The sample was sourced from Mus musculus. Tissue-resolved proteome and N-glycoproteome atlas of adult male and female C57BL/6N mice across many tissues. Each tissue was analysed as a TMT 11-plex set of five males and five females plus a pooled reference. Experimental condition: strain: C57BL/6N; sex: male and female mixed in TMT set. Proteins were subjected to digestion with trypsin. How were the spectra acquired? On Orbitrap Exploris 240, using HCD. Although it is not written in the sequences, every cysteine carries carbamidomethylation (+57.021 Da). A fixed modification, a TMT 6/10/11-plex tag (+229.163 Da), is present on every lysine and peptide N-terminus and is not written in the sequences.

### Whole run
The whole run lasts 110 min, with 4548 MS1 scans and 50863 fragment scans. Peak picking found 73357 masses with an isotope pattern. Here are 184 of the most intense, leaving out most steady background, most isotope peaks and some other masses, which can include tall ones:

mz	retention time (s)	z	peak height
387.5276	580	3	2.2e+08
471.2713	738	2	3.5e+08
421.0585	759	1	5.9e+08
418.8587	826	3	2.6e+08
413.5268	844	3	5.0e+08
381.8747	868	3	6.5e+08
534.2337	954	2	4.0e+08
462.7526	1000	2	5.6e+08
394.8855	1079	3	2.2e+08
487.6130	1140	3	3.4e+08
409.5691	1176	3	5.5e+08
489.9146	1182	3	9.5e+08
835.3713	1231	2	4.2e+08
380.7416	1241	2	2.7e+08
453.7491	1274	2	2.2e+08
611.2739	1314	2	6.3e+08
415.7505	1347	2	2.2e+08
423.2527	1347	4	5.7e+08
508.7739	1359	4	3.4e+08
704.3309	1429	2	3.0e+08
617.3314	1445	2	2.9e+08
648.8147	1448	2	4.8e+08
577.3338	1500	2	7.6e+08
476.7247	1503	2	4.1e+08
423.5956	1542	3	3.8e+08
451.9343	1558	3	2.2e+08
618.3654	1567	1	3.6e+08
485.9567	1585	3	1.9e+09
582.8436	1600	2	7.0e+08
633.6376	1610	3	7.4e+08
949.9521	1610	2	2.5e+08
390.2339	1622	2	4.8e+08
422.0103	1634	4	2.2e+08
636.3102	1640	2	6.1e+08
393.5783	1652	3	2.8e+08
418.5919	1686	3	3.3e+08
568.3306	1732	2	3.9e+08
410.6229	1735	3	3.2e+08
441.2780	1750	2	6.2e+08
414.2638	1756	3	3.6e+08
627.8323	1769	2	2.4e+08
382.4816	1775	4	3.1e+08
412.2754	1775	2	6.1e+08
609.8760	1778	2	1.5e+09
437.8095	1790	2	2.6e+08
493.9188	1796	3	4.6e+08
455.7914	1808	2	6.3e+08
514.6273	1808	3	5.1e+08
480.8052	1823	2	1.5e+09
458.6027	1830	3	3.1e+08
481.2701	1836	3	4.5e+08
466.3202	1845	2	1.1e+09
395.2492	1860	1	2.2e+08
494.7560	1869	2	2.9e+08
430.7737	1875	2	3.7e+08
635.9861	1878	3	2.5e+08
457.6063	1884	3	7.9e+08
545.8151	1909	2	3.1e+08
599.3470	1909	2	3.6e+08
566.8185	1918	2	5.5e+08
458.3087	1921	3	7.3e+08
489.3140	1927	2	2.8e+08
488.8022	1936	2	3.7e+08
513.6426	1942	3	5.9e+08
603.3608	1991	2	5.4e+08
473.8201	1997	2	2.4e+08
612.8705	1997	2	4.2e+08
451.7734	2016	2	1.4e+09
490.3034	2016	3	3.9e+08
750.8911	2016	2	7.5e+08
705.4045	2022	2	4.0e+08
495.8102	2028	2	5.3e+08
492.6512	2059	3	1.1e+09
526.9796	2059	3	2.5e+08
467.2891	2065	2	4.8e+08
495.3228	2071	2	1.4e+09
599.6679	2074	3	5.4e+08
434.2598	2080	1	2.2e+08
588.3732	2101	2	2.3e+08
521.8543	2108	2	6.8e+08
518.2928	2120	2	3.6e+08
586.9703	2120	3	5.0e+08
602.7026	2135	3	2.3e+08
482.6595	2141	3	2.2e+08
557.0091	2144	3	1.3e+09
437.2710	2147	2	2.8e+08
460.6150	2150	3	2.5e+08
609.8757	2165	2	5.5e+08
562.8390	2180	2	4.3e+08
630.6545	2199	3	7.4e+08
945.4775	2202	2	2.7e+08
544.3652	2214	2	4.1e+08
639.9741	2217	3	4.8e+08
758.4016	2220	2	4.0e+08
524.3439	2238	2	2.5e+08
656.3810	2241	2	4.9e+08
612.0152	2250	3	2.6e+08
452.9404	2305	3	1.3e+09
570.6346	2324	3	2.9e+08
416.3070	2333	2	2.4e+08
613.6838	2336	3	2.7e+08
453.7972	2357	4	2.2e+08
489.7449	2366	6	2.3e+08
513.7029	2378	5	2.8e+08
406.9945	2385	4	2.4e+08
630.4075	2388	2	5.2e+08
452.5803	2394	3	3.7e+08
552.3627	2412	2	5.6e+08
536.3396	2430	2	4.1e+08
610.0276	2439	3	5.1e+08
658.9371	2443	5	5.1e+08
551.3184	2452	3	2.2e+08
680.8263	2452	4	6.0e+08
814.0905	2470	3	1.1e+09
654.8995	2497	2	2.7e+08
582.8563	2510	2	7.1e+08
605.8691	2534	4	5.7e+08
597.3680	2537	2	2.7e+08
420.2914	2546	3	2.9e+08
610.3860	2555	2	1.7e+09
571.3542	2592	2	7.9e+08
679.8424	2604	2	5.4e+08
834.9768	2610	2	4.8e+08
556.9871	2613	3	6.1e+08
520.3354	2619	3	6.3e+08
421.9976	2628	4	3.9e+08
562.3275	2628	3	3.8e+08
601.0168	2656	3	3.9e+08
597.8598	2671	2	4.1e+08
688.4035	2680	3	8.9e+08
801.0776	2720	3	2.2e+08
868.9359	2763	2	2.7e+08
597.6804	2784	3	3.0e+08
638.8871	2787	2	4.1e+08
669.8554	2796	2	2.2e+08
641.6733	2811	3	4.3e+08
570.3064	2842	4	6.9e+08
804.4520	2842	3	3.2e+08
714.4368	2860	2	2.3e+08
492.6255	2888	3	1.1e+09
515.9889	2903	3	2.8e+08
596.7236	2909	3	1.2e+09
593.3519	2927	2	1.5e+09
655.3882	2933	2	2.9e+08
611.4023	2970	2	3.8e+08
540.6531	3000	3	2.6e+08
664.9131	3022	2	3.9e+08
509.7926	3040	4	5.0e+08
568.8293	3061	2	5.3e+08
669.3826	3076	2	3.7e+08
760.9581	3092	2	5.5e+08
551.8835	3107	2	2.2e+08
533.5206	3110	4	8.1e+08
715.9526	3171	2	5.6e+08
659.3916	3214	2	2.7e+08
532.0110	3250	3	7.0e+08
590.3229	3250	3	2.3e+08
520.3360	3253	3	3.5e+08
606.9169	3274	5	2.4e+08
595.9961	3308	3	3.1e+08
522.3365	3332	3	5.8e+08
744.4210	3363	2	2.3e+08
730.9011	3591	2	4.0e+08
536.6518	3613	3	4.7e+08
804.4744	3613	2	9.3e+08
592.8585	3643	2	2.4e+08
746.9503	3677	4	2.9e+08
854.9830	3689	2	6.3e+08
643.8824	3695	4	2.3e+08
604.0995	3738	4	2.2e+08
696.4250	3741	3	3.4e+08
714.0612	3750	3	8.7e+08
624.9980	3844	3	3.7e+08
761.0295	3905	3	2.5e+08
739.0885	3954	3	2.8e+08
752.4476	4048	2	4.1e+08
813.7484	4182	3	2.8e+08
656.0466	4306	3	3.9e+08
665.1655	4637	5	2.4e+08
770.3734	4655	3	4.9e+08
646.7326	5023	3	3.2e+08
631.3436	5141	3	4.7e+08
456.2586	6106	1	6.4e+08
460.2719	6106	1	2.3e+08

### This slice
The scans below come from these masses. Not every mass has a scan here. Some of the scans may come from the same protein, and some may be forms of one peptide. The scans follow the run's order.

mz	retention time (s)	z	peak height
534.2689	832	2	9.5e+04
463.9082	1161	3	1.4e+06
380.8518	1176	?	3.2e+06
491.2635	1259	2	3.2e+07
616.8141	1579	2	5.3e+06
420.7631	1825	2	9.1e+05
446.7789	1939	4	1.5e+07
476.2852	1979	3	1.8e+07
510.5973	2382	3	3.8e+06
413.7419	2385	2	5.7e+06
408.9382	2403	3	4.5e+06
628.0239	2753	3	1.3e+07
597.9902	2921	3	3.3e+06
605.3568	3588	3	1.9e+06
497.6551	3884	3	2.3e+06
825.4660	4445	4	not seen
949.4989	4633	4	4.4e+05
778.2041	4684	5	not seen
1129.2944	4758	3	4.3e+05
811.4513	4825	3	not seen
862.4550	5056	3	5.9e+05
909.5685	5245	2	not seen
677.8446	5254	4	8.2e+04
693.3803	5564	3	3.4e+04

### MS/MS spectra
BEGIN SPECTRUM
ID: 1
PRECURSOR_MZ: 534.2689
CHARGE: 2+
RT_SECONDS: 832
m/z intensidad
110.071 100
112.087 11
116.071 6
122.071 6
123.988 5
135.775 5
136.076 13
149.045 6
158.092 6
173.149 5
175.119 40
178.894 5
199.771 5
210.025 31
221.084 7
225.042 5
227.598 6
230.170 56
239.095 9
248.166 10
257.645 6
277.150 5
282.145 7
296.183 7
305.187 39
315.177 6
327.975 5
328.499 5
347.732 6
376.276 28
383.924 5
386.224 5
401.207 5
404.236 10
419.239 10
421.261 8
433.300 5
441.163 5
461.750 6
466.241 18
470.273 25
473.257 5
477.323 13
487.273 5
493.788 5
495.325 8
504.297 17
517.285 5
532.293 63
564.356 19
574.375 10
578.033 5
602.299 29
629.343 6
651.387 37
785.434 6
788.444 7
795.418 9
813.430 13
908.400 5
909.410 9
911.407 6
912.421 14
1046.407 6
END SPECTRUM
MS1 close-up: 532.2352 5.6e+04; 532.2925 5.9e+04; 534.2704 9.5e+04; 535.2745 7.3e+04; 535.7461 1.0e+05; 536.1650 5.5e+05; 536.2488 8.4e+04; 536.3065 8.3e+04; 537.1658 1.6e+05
Match: none found

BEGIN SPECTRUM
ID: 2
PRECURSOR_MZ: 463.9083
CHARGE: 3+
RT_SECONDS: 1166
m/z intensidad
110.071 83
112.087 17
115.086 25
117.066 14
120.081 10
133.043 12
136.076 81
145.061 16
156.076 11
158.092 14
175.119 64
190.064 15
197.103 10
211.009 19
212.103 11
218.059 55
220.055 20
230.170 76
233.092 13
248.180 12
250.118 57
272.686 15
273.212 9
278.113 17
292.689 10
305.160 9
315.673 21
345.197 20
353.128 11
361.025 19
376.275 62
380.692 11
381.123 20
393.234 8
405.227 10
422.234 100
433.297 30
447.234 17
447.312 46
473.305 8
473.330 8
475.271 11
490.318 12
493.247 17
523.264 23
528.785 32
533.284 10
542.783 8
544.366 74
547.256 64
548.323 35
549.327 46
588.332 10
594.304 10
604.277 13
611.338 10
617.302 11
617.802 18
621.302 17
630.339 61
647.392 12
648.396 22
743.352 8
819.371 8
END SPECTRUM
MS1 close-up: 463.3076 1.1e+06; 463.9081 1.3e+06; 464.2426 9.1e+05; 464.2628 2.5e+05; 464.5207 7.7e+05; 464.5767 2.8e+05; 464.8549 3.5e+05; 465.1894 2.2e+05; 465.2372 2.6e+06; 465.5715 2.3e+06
Match: DSDGRPQVMR
ID confidence: almost certain
Protein: Tenascin XB (Tnxb, A0A5F8MPH8)
Fragment matches:
  112.087 Imm-R-NH3
  158.092 y1-NH3
  175.119 y1
  230.170 intact tag
  315.673 y5²⁺
  345.197 b1
  380.692 b5²⁺
  405.227 y3
  422.234 y7²⁺
  493.247 b7²⁺
  523.264 y9²⁺
  533.284 y4
  542.783 b8²⁺
  547.256 b3
  604.277 b4
  630.339 y5
  743.352 b5-NH3

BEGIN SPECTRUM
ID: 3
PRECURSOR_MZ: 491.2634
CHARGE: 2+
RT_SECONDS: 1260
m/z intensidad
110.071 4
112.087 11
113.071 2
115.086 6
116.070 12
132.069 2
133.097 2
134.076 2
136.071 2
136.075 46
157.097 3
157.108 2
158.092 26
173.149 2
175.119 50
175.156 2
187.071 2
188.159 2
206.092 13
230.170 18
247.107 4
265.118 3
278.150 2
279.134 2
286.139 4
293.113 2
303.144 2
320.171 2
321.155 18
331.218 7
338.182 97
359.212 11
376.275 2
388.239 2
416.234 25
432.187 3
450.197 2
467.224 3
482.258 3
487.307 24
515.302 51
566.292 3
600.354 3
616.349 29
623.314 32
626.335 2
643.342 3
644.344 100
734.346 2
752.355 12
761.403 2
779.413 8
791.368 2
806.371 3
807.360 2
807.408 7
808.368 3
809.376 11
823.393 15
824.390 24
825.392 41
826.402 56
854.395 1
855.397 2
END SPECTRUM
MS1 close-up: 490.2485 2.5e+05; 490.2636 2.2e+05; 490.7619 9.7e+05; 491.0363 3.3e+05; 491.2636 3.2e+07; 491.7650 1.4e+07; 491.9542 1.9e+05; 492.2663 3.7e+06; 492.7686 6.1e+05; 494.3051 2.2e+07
Match: unassigned

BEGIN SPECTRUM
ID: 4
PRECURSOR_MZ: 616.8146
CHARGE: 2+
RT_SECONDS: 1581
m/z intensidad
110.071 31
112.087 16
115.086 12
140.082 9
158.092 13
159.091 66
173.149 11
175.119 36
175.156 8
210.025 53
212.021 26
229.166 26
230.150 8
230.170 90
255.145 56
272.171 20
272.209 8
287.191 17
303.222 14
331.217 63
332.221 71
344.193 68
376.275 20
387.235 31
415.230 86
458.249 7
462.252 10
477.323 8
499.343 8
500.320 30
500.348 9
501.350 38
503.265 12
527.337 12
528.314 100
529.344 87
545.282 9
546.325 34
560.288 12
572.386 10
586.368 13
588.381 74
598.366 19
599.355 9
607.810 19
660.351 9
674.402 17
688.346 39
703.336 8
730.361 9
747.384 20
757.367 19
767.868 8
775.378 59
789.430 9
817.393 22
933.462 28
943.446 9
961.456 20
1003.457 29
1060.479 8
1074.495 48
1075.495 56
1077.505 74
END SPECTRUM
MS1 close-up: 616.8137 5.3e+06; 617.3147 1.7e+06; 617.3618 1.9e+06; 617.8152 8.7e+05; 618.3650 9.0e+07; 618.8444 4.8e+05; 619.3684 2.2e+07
Match: GESGQSWPR
ID confidence: almost certain
Protein: Prostaglandin E synthase 3 (Ptges3, Q9R0Q7)
Fragment matches:
  112.087 Imm-R-NH3
  158.092 y1-NH3
  159.091 Imm-W
  175.119 y1
  230.170 intact tag
  255.145 y2-NH3
  272.171 y2
  287.191 b1
  458.249 y3
  503.265 b3
  545.282 y4
  560.288 b4
  607.810 prec-H2O²⁺
  660.351 a5
  688.346 b5
  730.361 y6
  747.384 a6
  757.367 b6-H2O
  775.378 b6
  817.393 y7
  933.462 a7
  943.446 b7-H2O
  961.456 b7

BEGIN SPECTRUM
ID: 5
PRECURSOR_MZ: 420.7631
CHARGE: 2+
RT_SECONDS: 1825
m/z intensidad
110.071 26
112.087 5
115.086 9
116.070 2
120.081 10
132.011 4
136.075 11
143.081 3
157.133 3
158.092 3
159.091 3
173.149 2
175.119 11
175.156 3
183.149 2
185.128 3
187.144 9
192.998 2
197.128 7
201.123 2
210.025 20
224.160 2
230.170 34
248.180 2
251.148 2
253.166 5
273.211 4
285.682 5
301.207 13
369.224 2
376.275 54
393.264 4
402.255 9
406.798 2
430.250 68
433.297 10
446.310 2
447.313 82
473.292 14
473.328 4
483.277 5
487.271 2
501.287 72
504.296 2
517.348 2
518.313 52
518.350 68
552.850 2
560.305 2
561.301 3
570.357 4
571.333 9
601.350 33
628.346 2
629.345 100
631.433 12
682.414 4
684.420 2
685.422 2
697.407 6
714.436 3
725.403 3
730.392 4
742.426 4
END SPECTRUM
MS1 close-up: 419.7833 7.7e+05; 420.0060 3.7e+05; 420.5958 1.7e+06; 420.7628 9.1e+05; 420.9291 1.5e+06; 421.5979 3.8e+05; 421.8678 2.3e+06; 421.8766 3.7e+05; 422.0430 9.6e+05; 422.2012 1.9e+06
Match: unknown

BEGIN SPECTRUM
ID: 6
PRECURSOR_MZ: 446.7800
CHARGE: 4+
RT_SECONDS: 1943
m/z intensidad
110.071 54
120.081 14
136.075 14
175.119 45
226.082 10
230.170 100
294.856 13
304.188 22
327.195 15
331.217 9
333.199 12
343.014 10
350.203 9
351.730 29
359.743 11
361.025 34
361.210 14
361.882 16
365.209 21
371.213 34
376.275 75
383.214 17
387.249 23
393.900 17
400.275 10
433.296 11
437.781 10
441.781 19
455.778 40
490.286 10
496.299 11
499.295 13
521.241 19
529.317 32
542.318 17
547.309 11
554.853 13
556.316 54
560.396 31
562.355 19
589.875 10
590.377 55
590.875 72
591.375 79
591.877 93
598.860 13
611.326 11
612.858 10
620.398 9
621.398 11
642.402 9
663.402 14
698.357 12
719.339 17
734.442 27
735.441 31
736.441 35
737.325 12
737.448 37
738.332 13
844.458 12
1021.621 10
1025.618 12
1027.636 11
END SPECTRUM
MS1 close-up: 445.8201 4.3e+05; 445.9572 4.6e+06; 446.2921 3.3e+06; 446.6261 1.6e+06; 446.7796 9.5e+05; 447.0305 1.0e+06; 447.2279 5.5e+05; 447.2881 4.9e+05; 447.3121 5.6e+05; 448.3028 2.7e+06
Match: KDAHSNLLAK
ID confidence: almost certain
Protein: Protein NipSnap homolog 2 (Nipsnap2, O55126)
Fragment matches:
  110.071 Imm-H
  230.170 intact tag
  304.188 b4³⁺
  333.199 b5³⁺
  351.730 b2²⁺
  371.213 b6³⁺
  376.275 y1
  387.249 b3²⁺
  437.781 y6²⁺
  455.778 b4²⁺
  490.286 b5-H2O²⁺
  499.295 b5²⁺
  547.309 b6-H2O²⁺
  556.316 b6²⁺
  560.396 y3
  612.858 b7²⁺

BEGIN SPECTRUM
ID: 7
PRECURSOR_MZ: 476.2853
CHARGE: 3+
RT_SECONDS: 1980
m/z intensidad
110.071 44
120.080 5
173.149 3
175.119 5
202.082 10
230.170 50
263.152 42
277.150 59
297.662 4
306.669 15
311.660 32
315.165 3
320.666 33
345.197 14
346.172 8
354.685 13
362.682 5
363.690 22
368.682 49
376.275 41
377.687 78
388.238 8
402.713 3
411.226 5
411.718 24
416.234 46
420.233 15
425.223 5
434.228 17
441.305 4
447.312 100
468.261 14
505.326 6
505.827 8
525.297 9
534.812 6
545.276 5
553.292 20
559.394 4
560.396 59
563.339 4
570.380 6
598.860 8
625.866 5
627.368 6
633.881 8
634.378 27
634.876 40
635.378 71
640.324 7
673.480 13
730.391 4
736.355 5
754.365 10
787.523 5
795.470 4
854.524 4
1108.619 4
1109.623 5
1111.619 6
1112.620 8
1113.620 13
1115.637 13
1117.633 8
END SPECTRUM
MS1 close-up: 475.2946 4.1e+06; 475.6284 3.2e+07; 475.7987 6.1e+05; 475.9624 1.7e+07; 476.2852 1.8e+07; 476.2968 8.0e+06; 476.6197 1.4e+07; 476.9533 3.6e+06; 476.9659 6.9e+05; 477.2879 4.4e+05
Relative to scan 6, the neutral mass is about 357.26 Da lighter. The peaks in common include that scan's y1 and y3. Shifted by that mass, divided by the ion's charge: that scan's b4²⁺ to 277.150 (b3²⁺ here), b5²⁺ to 320.666 (b4²⁺ here), b6²⁺ to 377.687 (b5²⁺ here), b7²⁺ to 434.228 (b6²⁺ here).
Match: DAHSNLLAK
ID confidence: almost certain
Protein: Protein NipSnap homolog 2 (Nipsnap2, O55126)
Fragment matches:
  110.071 Imm-H
  202.082 internal SN
  230.170 intact tag
  277.150 b3²⁺
  311.660 b4-H2O²⁺
  315.165 internal SNL
  320.666 b4²⁺
  345.197 b1
  368.682 b5-H2O²⁺
  376.275 y1
  377.687 b5²⁺
  388.238 a2
  416.234 b2
  425.223 b6-H2O²⁺
  434.228 b6²⁺
  447.312 y2
  525.297 a3
  553.292 b3
  560.396 y3
  640.324 b4
  673.480 y4
  736.355 b5-H2O
  754.365 b5
  787.523 y5

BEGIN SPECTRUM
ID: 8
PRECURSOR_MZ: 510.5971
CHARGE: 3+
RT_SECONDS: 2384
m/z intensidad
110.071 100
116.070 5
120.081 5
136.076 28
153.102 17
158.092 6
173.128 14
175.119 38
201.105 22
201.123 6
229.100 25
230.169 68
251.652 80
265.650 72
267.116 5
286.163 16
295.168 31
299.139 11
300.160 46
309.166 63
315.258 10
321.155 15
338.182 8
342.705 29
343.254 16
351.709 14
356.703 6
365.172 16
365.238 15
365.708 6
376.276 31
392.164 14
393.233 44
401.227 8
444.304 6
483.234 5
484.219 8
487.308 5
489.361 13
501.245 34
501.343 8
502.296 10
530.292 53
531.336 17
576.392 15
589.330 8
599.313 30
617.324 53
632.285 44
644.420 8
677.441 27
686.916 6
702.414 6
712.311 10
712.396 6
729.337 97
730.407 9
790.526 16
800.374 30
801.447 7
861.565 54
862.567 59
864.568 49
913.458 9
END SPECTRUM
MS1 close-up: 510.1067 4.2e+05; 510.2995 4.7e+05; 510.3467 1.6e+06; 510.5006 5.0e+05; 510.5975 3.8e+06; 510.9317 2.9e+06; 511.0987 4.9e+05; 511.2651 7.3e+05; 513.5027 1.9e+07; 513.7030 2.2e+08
Match: YHSLAPMYYR
ID confidence: almost certain
Protein: Ras-related protein Rab-5C (Rab5c, P35278) (or a close relative)
Fragment matches:
  110.071 Imm-H
  136.076 Imm-Y
  158.092 y1-NH3
  173.128 internal SL-CO
  175.119 y1
  201.105 internal PM-CO
  201.123 internal SL
  229.100 internal PM
  230.169 intact tag
  265.650 b2²⁺
  300.160 b3-H2O²⁺
  309.166 b3²⁺
  321.155 y2-NH3
  338.182 y2
  356.703 b4-H2O²⁺
  365.172 y5²⁺
  365.238 a1
  365.708 b4²⁺
  392.164 internal PMY
  393.233 b1
  401.227 b5²⁺
  483.234 y3-H2O
  484.219 y3-NH3
  501.245 y3
  502.296 a2
  530.292 b2
  589.330 a3
  599.313 b3-H2O
  617.324 b3
  632.285 y4
  702.414 a4
  712.311 y5-NH3
  712.396 b4-H2O
  729.337 y5
  730.407 b4
  800.374 y6
  801.447 b5
  913.458 y7

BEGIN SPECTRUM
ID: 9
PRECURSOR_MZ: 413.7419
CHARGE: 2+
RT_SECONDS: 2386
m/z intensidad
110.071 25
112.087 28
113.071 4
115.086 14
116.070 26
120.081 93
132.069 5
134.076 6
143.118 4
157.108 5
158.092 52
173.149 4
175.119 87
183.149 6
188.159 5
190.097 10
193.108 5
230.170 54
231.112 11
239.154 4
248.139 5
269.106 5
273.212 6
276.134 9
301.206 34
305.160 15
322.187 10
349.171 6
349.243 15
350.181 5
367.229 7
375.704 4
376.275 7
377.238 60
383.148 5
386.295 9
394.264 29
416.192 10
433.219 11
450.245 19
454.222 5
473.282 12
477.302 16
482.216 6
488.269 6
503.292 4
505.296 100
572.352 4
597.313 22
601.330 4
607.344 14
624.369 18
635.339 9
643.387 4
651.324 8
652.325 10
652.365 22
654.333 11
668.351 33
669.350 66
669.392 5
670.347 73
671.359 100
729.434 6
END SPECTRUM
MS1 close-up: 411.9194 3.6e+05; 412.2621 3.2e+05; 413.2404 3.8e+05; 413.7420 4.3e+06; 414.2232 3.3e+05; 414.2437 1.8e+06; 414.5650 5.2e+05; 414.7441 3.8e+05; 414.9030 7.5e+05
Match: no peptide assigned

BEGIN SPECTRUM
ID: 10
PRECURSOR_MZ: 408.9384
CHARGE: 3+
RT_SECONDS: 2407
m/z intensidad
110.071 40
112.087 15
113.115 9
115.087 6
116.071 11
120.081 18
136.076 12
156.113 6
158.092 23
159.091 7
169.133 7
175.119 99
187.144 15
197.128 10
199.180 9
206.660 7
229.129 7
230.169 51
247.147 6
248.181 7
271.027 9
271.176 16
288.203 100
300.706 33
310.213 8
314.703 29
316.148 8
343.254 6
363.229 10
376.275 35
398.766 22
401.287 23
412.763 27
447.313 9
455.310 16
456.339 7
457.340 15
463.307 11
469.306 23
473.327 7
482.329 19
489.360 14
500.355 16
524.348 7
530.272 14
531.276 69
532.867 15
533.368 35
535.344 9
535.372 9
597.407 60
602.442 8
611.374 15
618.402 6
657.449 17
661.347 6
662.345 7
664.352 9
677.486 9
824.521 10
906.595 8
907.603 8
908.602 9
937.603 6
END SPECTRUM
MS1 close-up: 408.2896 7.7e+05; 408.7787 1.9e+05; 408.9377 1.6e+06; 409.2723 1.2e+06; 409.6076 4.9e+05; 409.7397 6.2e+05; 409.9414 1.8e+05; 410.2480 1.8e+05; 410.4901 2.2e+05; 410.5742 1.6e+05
Match: RIEPVLIR
ID confidence: almost certain
Protein: Serine protease inhibitor Kazal-type 1 (Spink1, P09036)
Fragment matches:
  112.087 Imm-R-NH3
  158.092 y1-NH3
  169.133 internal PV-CO
  175.119 y1
  197.128 internal PV
  230.169 intact tag
  271.176 y2-NH3
  288.203 y2
  310.213 internal PVL
  314.703 b3²⁺
  363.229 b4²⁺
  401.287 y3
  412.763 b5²⁺
  469.306 b6²⁺
  482.329 b2-NH3
  500.355 y4
  597.407 y5
  611.374 b3-NH3
  824.521 b5
  937.603 b6

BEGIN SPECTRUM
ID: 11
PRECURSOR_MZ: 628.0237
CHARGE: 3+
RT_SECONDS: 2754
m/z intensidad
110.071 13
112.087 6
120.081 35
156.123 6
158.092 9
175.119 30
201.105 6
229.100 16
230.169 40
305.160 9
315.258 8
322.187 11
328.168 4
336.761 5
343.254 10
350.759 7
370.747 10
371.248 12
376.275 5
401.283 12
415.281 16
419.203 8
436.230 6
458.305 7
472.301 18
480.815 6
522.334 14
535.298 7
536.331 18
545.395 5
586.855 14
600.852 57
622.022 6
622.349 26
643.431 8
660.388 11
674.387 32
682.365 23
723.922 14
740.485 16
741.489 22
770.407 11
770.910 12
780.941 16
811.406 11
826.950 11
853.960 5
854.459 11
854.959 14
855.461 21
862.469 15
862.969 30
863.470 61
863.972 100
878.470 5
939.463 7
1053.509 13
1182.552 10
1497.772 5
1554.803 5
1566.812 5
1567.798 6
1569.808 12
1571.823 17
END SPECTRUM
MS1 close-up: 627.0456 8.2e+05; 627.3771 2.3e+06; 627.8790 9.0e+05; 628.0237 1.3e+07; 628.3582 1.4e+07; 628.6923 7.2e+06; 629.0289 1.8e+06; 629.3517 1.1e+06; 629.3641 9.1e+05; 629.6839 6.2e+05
Match: LKENQEFVNFR
ID confidence: almost certain
Protein: Protein NipSnap homolog 2 (Nipsnap2, O55126)
Fragment matches:
  112.087 Imm-R-NH3
  120.081 Imm-F
  158.092 y1-NH3
  175.119 y1
  230.169 intact tag
  305.160 y2-NH3
  315.258 a1
  322.187 y2
  343.254 b1
  350.759 b2²⁺
  415.281 b3²⁺
  419.203 y3-NH3
  436.230 y3
  472.301 b4²⁺
  535.298 y4
  536.331 b5²⁺
  600.852 b6²⁺
  622.022 prec-H2O³⁺
  622.349 prec-NH3³⁺
  674.387 b7²⁺
  682.365 y5
  723.922 b8²⁺
  770.407 y10²⁺
  770.910 y10²⁺ M+1
  780.941 b9²⁺
  811.406 y6
  939.463 y7
  1053.509 y8
  1182.552 y9

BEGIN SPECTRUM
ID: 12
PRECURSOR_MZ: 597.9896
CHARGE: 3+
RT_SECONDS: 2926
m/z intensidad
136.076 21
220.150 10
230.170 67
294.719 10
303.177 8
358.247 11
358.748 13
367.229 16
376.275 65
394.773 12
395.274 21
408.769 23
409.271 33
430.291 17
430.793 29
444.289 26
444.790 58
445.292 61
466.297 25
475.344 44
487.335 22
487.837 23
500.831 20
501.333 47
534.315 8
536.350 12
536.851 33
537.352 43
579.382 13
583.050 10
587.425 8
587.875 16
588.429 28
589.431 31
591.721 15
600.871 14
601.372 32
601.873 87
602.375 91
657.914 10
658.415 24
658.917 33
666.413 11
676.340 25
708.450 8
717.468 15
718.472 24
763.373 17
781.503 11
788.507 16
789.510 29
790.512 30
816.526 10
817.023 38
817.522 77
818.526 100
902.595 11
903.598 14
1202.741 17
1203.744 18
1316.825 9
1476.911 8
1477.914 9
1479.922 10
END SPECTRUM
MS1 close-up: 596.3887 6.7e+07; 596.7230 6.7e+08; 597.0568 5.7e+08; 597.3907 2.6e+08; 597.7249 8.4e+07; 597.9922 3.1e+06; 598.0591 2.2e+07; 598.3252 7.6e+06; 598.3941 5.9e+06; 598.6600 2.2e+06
Match: HVISYSLSPFEQR
ID confidence: highly likely
Protein: Cytochrome b-c1 complex subunit 8 (Uqcrq, Q9CQ69)
Fragment matches:
  136.076 Imm-Y
  230.170 intact tag
  303.177 y2
  367.229 b1
  466.297 b2
  579.382 b3
  666.413 b4
  676.340 y5
  763.373 y6

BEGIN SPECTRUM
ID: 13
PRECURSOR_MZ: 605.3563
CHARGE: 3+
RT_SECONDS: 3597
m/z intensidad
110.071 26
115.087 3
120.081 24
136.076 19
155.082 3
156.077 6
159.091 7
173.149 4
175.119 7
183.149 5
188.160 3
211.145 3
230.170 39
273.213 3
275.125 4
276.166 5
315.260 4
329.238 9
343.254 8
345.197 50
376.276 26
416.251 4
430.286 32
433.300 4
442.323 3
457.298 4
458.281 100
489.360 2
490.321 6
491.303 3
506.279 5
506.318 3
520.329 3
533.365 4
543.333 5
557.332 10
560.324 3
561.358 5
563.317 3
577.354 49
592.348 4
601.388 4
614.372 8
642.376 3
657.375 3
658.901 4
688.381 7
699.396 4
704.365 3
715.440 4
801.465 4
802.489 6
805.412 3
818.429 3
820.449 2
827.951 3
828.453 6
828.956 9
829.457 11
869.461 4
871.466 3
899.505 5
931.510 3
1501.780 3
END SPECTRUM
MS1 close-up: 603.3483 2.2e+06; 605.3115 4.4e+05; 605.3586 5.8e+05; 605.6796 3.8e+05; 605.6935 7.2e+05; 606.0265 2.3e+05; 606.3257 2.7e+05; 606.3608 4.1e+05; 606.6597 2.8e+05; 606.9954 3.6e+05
Match: TQTQILQGLIPDTR picked at isotope +1
ID confidence: less likely
Protein: Tenascin XB (Tnxb, A0A5F8MPH8), if the peptide is right
Fragment matches:
  175.119 y1
  230.170 intact tag
  276.166 y2
  560.324 b3
  688.381 b4
  801.465 b5

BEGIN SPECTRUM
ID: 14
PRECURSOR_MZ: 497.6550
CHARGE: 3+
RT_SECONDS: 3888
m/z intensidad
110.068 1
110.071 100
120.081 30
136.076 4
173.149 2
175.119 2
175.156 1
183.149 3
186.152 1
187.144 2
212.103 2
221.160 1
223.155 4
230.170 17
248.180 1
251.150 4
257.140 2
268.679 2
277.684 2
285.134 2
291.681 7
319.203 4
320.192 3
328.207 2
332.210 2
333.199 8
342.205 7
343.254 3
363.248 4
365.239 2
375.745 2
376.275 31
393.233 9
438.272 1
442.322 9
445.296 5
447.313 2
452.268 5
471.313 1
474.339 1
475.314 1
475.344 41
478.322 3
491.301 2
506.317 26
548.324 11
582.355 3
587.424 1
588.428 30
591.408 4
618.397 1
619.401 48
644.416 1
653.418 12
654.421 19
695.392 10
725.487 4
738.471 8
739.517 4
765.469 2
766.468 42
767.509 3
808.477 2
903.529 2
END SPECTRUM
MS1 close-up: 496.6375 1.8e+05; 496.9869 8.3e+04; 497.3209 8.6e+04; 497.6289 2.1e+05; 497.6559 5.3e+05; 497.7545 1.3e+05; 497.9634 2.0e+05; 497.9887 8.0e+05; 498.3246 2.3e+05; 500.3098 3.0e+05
Match: YLLFHLVK
ID confidence: almost certain
Protein: NADH dehydrogenase [ubiquinone] 1 alpha subcomplex subunit 9, mitochondrial (Ndufa9, Q9DC69)
Fragment matches:
  110.071 Imm-H
  120.081 Imm-F
  136.076 Imm-Y
  223.155 internal HL-CO
  230.170 intact tag
  251.150 internal HL
  257.140 internal FH-CO
  285.134 internal FH
  363.248 y4²⁺
  365.239 a1
  376.275 y1
  393.233 b1
  452.268 b5²⁺
  475.344 y2
  478.322 a2
  506.317 b2
  588.428 y3
  591.408 a3
  619.401 b3
  725.487 y4
  738.471 a4
  766.468 b4
  903.529 b5

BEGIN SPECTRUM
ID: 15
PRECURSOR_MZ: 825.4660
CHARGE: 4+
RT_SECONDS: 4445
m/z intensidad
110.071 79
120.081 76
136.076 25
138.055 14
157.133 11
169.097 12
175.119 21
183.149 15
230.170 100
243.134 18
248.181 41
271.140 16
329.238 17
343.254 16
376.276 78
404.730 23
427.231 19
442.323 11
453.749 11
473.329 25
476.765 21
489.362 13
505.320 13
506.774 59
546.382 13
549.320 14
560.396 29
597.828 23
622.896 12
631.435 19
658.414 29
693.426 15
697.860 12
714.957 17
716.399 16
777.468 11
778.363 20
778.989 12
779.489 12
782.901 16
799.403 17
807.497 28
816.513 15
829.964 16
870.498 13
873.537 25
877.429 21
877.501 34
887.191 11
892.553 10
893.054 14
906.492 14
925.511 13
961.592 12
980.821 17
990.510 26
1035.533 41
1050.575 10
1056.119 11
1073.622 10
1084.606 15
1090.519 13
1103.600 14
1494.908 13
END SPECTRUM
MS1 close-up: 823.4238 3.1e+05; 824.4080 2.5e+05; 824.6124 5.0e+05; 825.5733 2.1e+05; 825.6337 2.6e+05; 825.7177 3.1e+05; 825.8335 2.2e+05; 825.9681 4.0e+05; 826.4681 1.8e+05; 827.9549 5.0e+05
Match: YQKPVVAAIQGVALGGGLELALGCHYR
ID confidence: highly likely
Protein: Peroxisomal bifunctional enzyme (Ehhadh, Q9DBM2)
Fragment matches:
  110.071 Imm-H
  136.076 Imm-Y
  175.119 y1
  230.170 intact tag
  622.896 b7²⁺
  658.414 b8²⁺
  714.957 b9²⁺
  778.989 b10²⁺
  779.489 b10²⁺ M+1
  807.497 b11²⁺
  892.553 b13²⁺
  893.054 b13²⁺ M+1

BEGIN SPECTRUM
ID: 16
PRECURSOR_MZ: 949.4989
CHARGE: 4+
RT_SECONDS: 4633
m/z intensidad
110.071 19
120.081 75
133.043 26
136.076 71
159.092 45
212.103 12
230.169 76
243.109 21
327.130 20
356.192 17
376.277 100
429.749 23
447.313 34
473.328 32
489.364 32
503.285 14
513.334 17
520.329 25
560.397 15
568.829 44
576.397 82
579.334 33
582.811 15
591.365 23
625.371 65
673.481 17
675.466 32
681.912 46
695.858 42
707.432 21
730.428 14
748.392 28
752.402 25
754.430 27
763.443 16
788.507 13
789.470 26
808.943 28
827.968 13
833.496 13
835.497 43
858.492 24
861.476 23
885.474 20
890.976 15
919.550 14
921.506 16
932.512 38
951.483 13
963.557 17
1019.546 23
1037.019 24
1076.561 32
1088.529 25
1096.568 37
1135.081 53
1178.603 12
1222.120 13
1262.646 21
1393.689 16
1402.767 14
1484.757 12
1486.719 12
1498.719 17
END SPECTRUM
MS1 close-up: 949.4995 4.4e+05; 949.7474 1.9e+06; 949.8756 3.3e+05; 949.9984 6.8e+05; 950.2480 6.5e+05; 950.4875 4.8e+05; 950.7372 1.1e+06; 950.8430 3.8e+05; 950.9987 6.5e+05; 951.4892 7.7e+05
Match: LGSTCLASGWGSINQLIYQNPNDLQCVSIK
ID confidence: highly likely
Protein: Kallikrein 1-related peptidase b22 (Klk1b22, P15948)
Fragment matches:
  133.043 Imm-C(cam)
  136.076 Imm-Y
  159.092 Imm-W
  327.130 internal PND
  356.192 internal INQ
  376.277 y1
  489.364 y2
  576.397 y3
  675.466 y4
  748.392 b5
  835.497 y5
  861.476 b6
  932.512 b7
  963.557 y6
  1019.546 b8
  1076.561 b9
  1262.646 b10
  1402.767 y10

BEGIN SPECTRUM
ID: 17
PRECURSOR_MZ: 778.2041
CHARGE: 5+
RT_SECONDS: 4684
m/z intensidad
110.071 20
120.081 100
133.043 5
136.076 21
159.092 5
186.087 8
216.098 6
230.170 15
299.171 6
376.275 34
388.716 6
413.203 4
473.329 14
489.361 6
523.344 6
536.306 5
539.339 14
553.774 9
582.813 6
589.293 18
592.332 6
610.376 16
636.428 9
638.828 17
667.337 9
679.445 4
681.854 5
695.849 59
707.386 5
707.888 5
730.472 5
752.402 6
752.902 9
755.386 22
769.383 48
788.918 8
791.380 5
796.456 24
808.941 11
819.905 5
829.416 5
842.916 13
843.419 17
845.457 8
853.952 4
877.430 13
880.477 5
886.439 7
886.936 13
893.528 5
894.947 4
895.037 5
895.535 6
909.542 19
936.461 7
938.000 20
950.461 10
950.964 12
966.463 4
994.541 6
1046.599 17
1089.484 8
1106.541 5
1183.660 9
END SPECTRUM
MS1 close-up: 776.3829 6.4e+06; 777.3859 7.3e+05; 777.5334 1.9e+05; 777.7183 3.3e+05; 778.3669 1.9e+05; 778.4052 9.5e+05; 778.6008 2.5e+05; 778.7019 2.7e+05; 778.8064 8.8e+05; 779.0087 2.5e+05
Match: FRQDSNEAVGGFFSQIGQLYMVHHLWAYK
ID confidence: almost certain
Protein: a variant or close relative of Protein NipSnap homolog 2 (Nipsnap2, O55126)
Fragment matches:
  110.071 Imm-H
  120.081 Imm-F
  136.076 Imm-Y
  159.092 Imm-W
  186.087 internal GQ
  216.098 internal SQ
  230.170 intact tag
  299.171 internal QIG
  376.275 y1
  388.716 b4²⁺
  539.339 y2
  553.774 b7²⁺
  589.293 b8²⁺
  592.332 y7²⁺
  610.376 y3
  638.828 b9²⁺
  667.337 b10²⁺
  695.849 b11²⁺
  707.386 y9²⁺
  707.888 y9²⁺ M+1
  769.383 b12²⁺
  788.918 y10²⁺
  796.456 y4
  842.916 b13²⁺
  843.419 b13²⁺ M+1
  845.457 y11²⁺
  877.430 b14-H2O²⁺
  886.439 b14²⁺
  886.936 b14²⁺ M+1
  909.542 y5
  938.000 y13²⁺
  950.461 b15²⁺
  950.964 b15²⁺ M+1
  994.541 y14²⁺
  1046.599 y6
  1106.541 b7
  1183.660 y7

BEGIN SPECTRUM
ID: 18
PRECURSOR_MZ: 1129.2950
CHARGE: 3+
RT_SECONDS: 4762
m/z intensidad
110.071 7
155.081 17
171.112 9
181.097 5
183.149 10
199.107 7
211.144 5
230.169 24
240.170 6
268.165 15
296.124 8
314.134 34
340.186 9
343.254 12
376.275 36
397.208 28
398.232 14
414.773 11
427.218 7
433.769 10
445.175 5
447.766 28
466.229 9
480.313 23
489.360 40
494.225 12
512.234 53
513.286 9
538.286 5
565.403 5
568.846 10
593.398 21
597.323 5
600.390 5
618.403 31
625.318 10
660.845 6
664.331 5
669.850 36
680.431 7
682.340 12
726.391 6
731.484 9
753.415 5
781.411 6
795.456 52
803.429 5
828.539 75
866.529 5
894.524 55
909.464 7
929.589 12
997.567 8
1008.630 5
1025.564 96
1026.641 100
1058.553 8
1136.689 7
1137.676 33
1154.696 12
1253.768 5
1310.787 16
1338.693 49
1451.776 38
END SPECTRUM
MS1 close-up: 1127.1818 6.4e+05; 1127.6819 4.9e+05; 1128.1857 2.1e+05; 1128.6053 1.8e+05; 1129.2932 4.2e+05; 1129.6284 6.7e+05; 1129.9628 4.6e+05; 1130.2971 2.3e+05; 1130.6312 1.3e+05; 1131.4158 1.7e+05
Match: IHISDVMPTDLPGLEDLGVQPTPLELK
ID confidence: almost certain
Protein: NADH dehydrogenase [ubiquinone] 1 alpha subcomplex subunit 9, mitochondrial (Ndufa9, Q9DC69)
Fragment matches:
  110.071 Imm-H
  155.081 internal PG
  171.112 internal GL
  181.097 internal PT-H2O
  183.149 internal LP-CO
  199.107 internal PT
  211.144 internal LP
  230.169 intact tag
  268.165 internal LPG
  296.124 internal PTD-H2O
  314.134 internal PTD
  340.186 internal PLE
  343.254 b1
  376.275 y1
  397.208 internal PGLE
  398.232 b5²⁺
  414.773 y5²⁺
  427.218 internal PTDL
  445.175 internal MPTD
  447.766 b6²⁺
  480.313 b2
  489.360 y2
  512.234 internal PGLED
  513.286 b7²⁺
  538.286 internal PTPLE
  565.403 a3
  568.846 y8-H2O²⁺
  593.398 b3
  600.390 y3-H2O
  618.403 y3
  625.318 internal PGLEDL
  660.845 b10-H2O²⁺
  669.850 b10²⁺
  680.431 b4
  726.391 b11²⁺
  731.484 y4
  795.456 b5
  803.429 b13²⁺
  828.539 y5
  866.529 a6
  894.524 b6
  929.589 y6
  997.567 a7
  1008.630 y7-H2O
  1025.564 b7
  1026.641 y7
  1136.689 y8-H2O
  1137.676 y8-NH3
  1154.696 y8
  1253.768 y9
  1310.787 y10
  1338.693 b10
  1451.776 b11

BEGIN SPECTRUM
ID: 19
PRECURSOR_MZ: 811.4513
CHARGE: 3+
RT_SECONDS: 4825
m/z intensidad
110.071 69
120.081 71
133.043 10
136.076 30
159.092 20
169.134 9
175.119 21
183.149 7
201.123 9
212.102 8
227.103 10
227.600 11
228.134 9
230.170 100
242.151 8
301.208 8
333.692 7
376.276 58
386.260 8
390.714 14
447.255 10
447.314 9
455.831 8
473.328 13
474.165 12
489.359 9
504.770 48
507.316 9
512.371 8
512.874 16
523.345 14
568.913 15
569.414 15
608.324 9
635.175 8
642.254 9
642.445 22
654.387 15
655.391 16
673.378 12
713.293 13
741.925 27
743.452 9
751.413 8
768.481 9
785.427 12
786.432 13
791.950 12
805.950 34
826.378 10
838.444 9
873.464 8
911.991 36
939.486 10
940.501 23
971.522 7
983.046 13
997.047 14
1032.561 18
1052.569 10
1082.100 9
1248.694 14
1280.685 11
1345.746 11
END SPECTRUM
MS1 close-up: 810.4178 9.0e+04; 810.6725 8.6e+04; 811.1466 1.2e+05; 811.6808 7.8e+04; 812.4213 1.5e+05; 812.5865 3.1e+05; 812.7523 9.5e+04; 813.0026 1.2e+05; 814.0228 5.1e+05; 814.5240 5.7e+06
Match: AIWGESLTPPVLTSFTTGGLR
ID confidence: almost certain
Protein: Tenascin XB (Tnxb, A0A5F8MPH8)
Fragment matches:
  120.081 Imm-F
  159.092 Imm-W
  175.119 y1
  230.170 intact tag
  301.208 b1
  673.378 y13²⁺
  751.413 y7
  786.432 b5
  838.444 y8
  873.464 b6
  939.486 y9
  1052.569 y10
  1248.694 y12
  1345.746 y13

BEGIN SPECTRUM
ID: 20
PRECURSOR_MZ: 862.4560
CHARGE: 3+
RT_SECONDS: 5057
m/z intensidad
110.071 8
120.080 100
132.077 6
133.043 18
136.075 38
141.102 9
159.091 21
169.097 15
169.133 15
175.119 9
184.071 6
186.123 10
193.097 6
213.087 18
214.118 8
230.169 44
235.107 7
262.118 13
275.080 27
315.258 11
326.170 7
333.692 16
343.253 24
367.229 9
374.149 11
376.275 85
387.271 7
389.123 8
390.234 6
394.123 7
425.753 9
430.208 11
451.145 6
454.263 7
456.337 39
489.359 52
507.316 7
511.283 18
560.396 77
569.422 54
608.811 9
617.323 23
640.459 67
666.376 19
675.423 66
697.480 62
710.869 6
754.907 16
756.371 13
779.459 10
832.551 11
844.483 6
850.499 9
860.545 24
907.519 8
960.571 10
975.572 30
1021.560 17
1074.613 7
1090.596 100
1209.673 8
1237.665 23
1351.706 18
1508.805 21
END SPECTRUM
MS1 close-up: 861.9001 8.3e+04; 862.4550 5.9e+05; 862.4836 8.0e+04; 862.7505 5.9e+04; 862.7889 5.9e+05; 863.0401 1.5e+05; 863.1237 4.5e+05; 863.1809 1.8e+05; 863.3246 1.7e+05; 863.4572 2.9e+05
Match: LLLAGYDDFNCNVWDALK
ID confidence: almost certain
Protein: Guanine nucleotide-binding protein G(I)/G(S)/G(T) subunit beta-1 (Gnb1, P62874)
Fragment matches:
  120.080 Imm-F
  133.043 Imm-C(cam)
  136.075 Imm-Y
  159.091 Imm-W
  186.123 internal NV-CO
  214.118 internal NV
  230.169 intact tag
  262.118 internal FN
  275.080 internal NC
  315.258 a1
  343.253 b1
  374.149 internal CNV
  376.275 y1
  389.123 internal NCN
  394.123 internal YDD
  451.145 internal GYDD
  456.337 b2
  489.359 y2
  560.396 y3
  569.422 b3
  640.459 b4
  675.423 y4
  697.480 b5
  832.551 a6
  844.483 y5-NH3
  860.545 b6
  960.571 y6
  975.572 b7
  1074.613 y7
  1090.596 b8
  1209.673 a9
  1237.665 b9
  1351.706 b10

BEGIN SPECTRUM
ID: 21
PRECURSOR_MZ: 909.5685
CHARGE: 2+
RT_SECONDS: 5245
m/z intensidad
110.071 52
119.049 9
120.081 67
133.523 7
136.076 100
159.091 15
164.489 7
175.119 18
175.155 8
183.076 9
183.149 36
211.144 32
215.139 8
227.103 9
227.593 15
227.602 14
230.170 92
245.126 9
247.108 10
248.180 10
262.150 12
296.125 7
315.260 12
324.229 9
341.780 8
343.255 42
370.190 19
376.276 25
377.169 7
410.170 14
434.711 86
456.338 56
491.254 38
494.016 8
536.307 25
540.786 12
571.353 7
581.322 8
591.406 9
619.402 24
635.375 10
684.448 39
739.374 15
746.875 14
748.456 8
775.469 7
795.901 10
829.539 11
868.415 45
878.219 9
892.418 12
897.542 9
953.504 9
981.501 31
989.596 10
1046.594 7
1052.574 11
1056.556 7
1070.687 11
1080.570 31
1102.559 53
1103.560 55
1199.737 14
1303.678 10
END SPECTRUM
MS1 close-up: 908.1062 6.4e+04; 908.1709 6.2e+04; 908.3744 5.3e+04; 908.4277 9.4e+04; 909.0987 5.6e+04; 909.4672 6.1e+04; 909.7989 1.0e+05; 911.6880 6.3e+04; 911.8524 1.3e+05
Match: LLYPLLQIVCK
ID confidence: almost certain
Protein: Importin-4 (Ipo4, Q8VI75)
Fragment matches:
  136.076 Imm-Y
  230.170 intact tag
  315.260 a1
  324.229 internal PLL
  343.255 b1
  376.276 y1
  456.338 b2
  536.307 y2
  591.406 a3
  619.402 b3
  635.375 y3
  748.456 y4
  829.539 b5
  989.596 y6
  1070.687 b7
  1199.737 y8

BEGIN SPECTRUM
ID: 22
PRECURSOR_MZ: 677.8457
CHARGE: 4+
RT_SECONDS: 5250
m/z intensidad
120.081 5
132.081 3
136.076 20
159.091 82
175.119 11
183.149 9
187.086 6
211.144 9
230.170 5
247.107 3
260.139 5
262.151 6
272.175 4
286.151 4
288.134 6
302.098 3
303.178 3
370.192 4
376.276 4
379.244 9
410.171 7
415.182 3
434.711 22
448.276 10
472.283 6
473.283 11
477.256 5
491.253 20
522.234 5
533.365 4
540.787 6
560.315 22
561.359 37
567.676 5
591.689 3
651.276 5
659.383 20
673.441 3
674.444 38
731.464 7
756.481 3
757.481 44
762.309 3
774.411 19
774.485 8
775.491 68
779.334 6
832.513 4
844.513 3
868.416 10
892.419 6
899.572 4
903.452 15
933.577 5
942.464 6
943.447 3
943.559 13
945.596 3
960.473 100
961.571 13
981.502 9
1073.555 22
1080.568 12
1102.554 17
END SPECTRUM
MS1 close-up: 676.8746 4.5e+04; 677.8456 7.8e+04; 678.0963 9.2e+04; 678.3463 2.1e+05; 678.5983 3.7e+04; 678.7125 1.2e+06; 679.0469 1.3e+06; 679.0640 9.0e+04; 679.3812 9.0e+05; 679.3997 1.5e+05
Match: HGWEELVYYTVPLIQEMESR
ID confidence: almost certain
Protein: Protein NipSnap homolog 2 (Nipsnap2, O55126)
Fragment matches:
  136.076 Imm-Y
  159.091 Imm-W
  175.119 y1
  230.170 intact tag
  262.151 y2
  370.192 b4²⁺
  434.711 b5²⁺
  491.253 b6²⁺
  522.234 y4
  540.787 b7²⁺
  651.276 y5
  762.309 y6-NH3
  779.334 y6
  868.416 b5
  892.419 y7
  981.502 b6
  1080.568 b7
  1102.554 y9
Apparently also in the isolation window: FALITWIGEDVSGLQR (3+, m/z 678.71): y2 303.178, b2 448.276, y4 473.283, y5 560.315, b3 561.359, y6 659.383, b4 674.444, y7 774.411, b5 775.491, y8 903.452, y9 960.473, b6 961.571, y10 1073.555

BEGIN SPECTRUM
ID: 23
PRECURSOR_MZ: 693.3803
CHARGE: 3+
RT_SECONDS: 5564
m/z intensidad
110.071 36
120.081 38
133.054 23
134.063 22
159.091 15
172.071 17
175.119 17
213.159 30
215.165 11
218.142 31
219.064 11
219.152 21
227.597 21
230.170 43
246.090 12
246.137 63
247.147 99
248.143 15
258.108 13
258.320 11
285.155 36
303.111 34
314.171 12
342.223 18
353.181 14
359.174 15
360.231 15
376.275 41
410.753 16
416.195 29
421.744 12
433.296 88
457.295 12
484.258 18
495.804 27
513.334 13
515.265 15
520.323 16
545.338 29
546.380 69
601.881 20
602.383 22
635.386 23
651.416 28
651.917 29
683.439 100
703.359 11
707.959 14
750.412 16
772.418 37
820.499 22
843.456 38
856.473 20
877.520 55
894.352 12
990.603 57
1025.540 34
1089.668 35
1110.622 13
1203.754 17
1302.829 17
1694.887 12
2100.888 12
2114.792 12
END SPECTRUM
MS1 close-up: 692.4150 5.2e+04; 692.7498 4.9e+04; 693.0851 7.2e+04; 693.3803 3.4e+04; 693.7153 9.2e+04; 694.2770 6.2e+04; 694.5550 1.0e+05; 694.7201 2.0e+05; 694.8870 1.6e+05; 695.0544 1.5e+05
Match: LNWEAPLGAFDSFLLR
ID confidence: highly likely
Protein: Tenascin XB (Tnxb, A0A5F8MPH8)
Fragment matches:
  120.081 Imm-F
  159.091 Imm-W
  175.119 y1
  230.170 intact tag
  457.295 b2
  635.386 y5
  750.412 y6
  772.418 b4
  843.456 b5
  1025.540 y9
  1110.622 b8

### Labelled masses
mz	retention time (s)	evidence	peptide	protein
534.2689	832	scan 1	unknown	-
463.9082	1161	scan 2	DSDGRPQVMR	Tnxb
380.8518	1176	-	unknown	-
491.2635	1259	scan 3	unknown	-
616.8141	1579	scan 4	GESGQSWPR	Ptges3
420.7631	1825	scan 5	unknown	-
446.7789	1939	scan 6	KDAHSNLLAK	Nipsnap2
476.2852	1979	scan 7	DAHSNLLAK	Nipsnap2
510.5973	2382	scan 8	YHSLAPMYYR	Rab5c (or a close relative)
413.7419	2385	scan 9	unknown	-
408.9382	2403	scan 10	RIEPVLIR	Spink1
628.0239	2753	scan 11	LKENQEFVNFR	Nipsnap2
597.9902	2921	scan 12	HVISYSLSPFEQR	Uqcrq
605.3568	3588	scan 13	TQTQILQGLIPDTR picked at isotope +1 (only a guess)	Tnxb, if the peptide is right
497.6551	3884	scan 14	YLLFHLVK	Ndufa9
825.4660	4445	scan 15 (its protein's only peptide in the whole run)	YQKPVVAAIQGVALGGGLELALGCHYR	Ehhadh (rests on one peptide)
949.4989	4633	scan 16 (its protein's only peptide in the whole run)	LGSTCLASGWGSINQLIYQNPNDLQCVSIK	Klk1b22 (rests on one peptide)
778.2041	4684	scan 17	FRQDSNEAVGGFFSQIGQLYMVHHLWAYK	a variant or close relative of Nipsnap2
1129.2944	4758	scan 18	IHISDVMPTDLPGLEDLGVQPTPLELK	Ndufa9
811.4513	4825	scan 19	AIWGESLTPPVLTSFTTGGLR	Tnxb
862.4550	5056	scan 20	LLLAGYDDFNCNVWDALK	Gnb1
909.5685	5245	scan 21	LLYPLLQIVCK	Ipo4
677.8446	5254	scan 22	HGWEELVYYTVPLIQEMESR	Nipsnap2
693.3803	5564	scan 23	LNWEAPLGAFDSFLLR	Tnxb

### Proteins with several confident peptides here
- Scans 2, 19 and 23: 3 peptides of Tenascin XB (Tnxb, A0A5F8MPH8). These scans cover residues 2453-2462, 3785-3800 and 4115-4135 of its 4356 residues. Scan 13 may belong here too.
- Scans 6, 7, 11, 17 and 22: 5 peptides of Protein NipSnap homolog 2 (Nipsnap2, O55126) or of its close relatives.
- Scans 14 and 18: 2 peptides of NADH dehydrogenase [ubiquinone] 1 alpha subcomplex subunit 9, mitochondrial (Ndufa9, Q9DC69). These scans cover residues 271-278 and 322-348 of its 377 residues.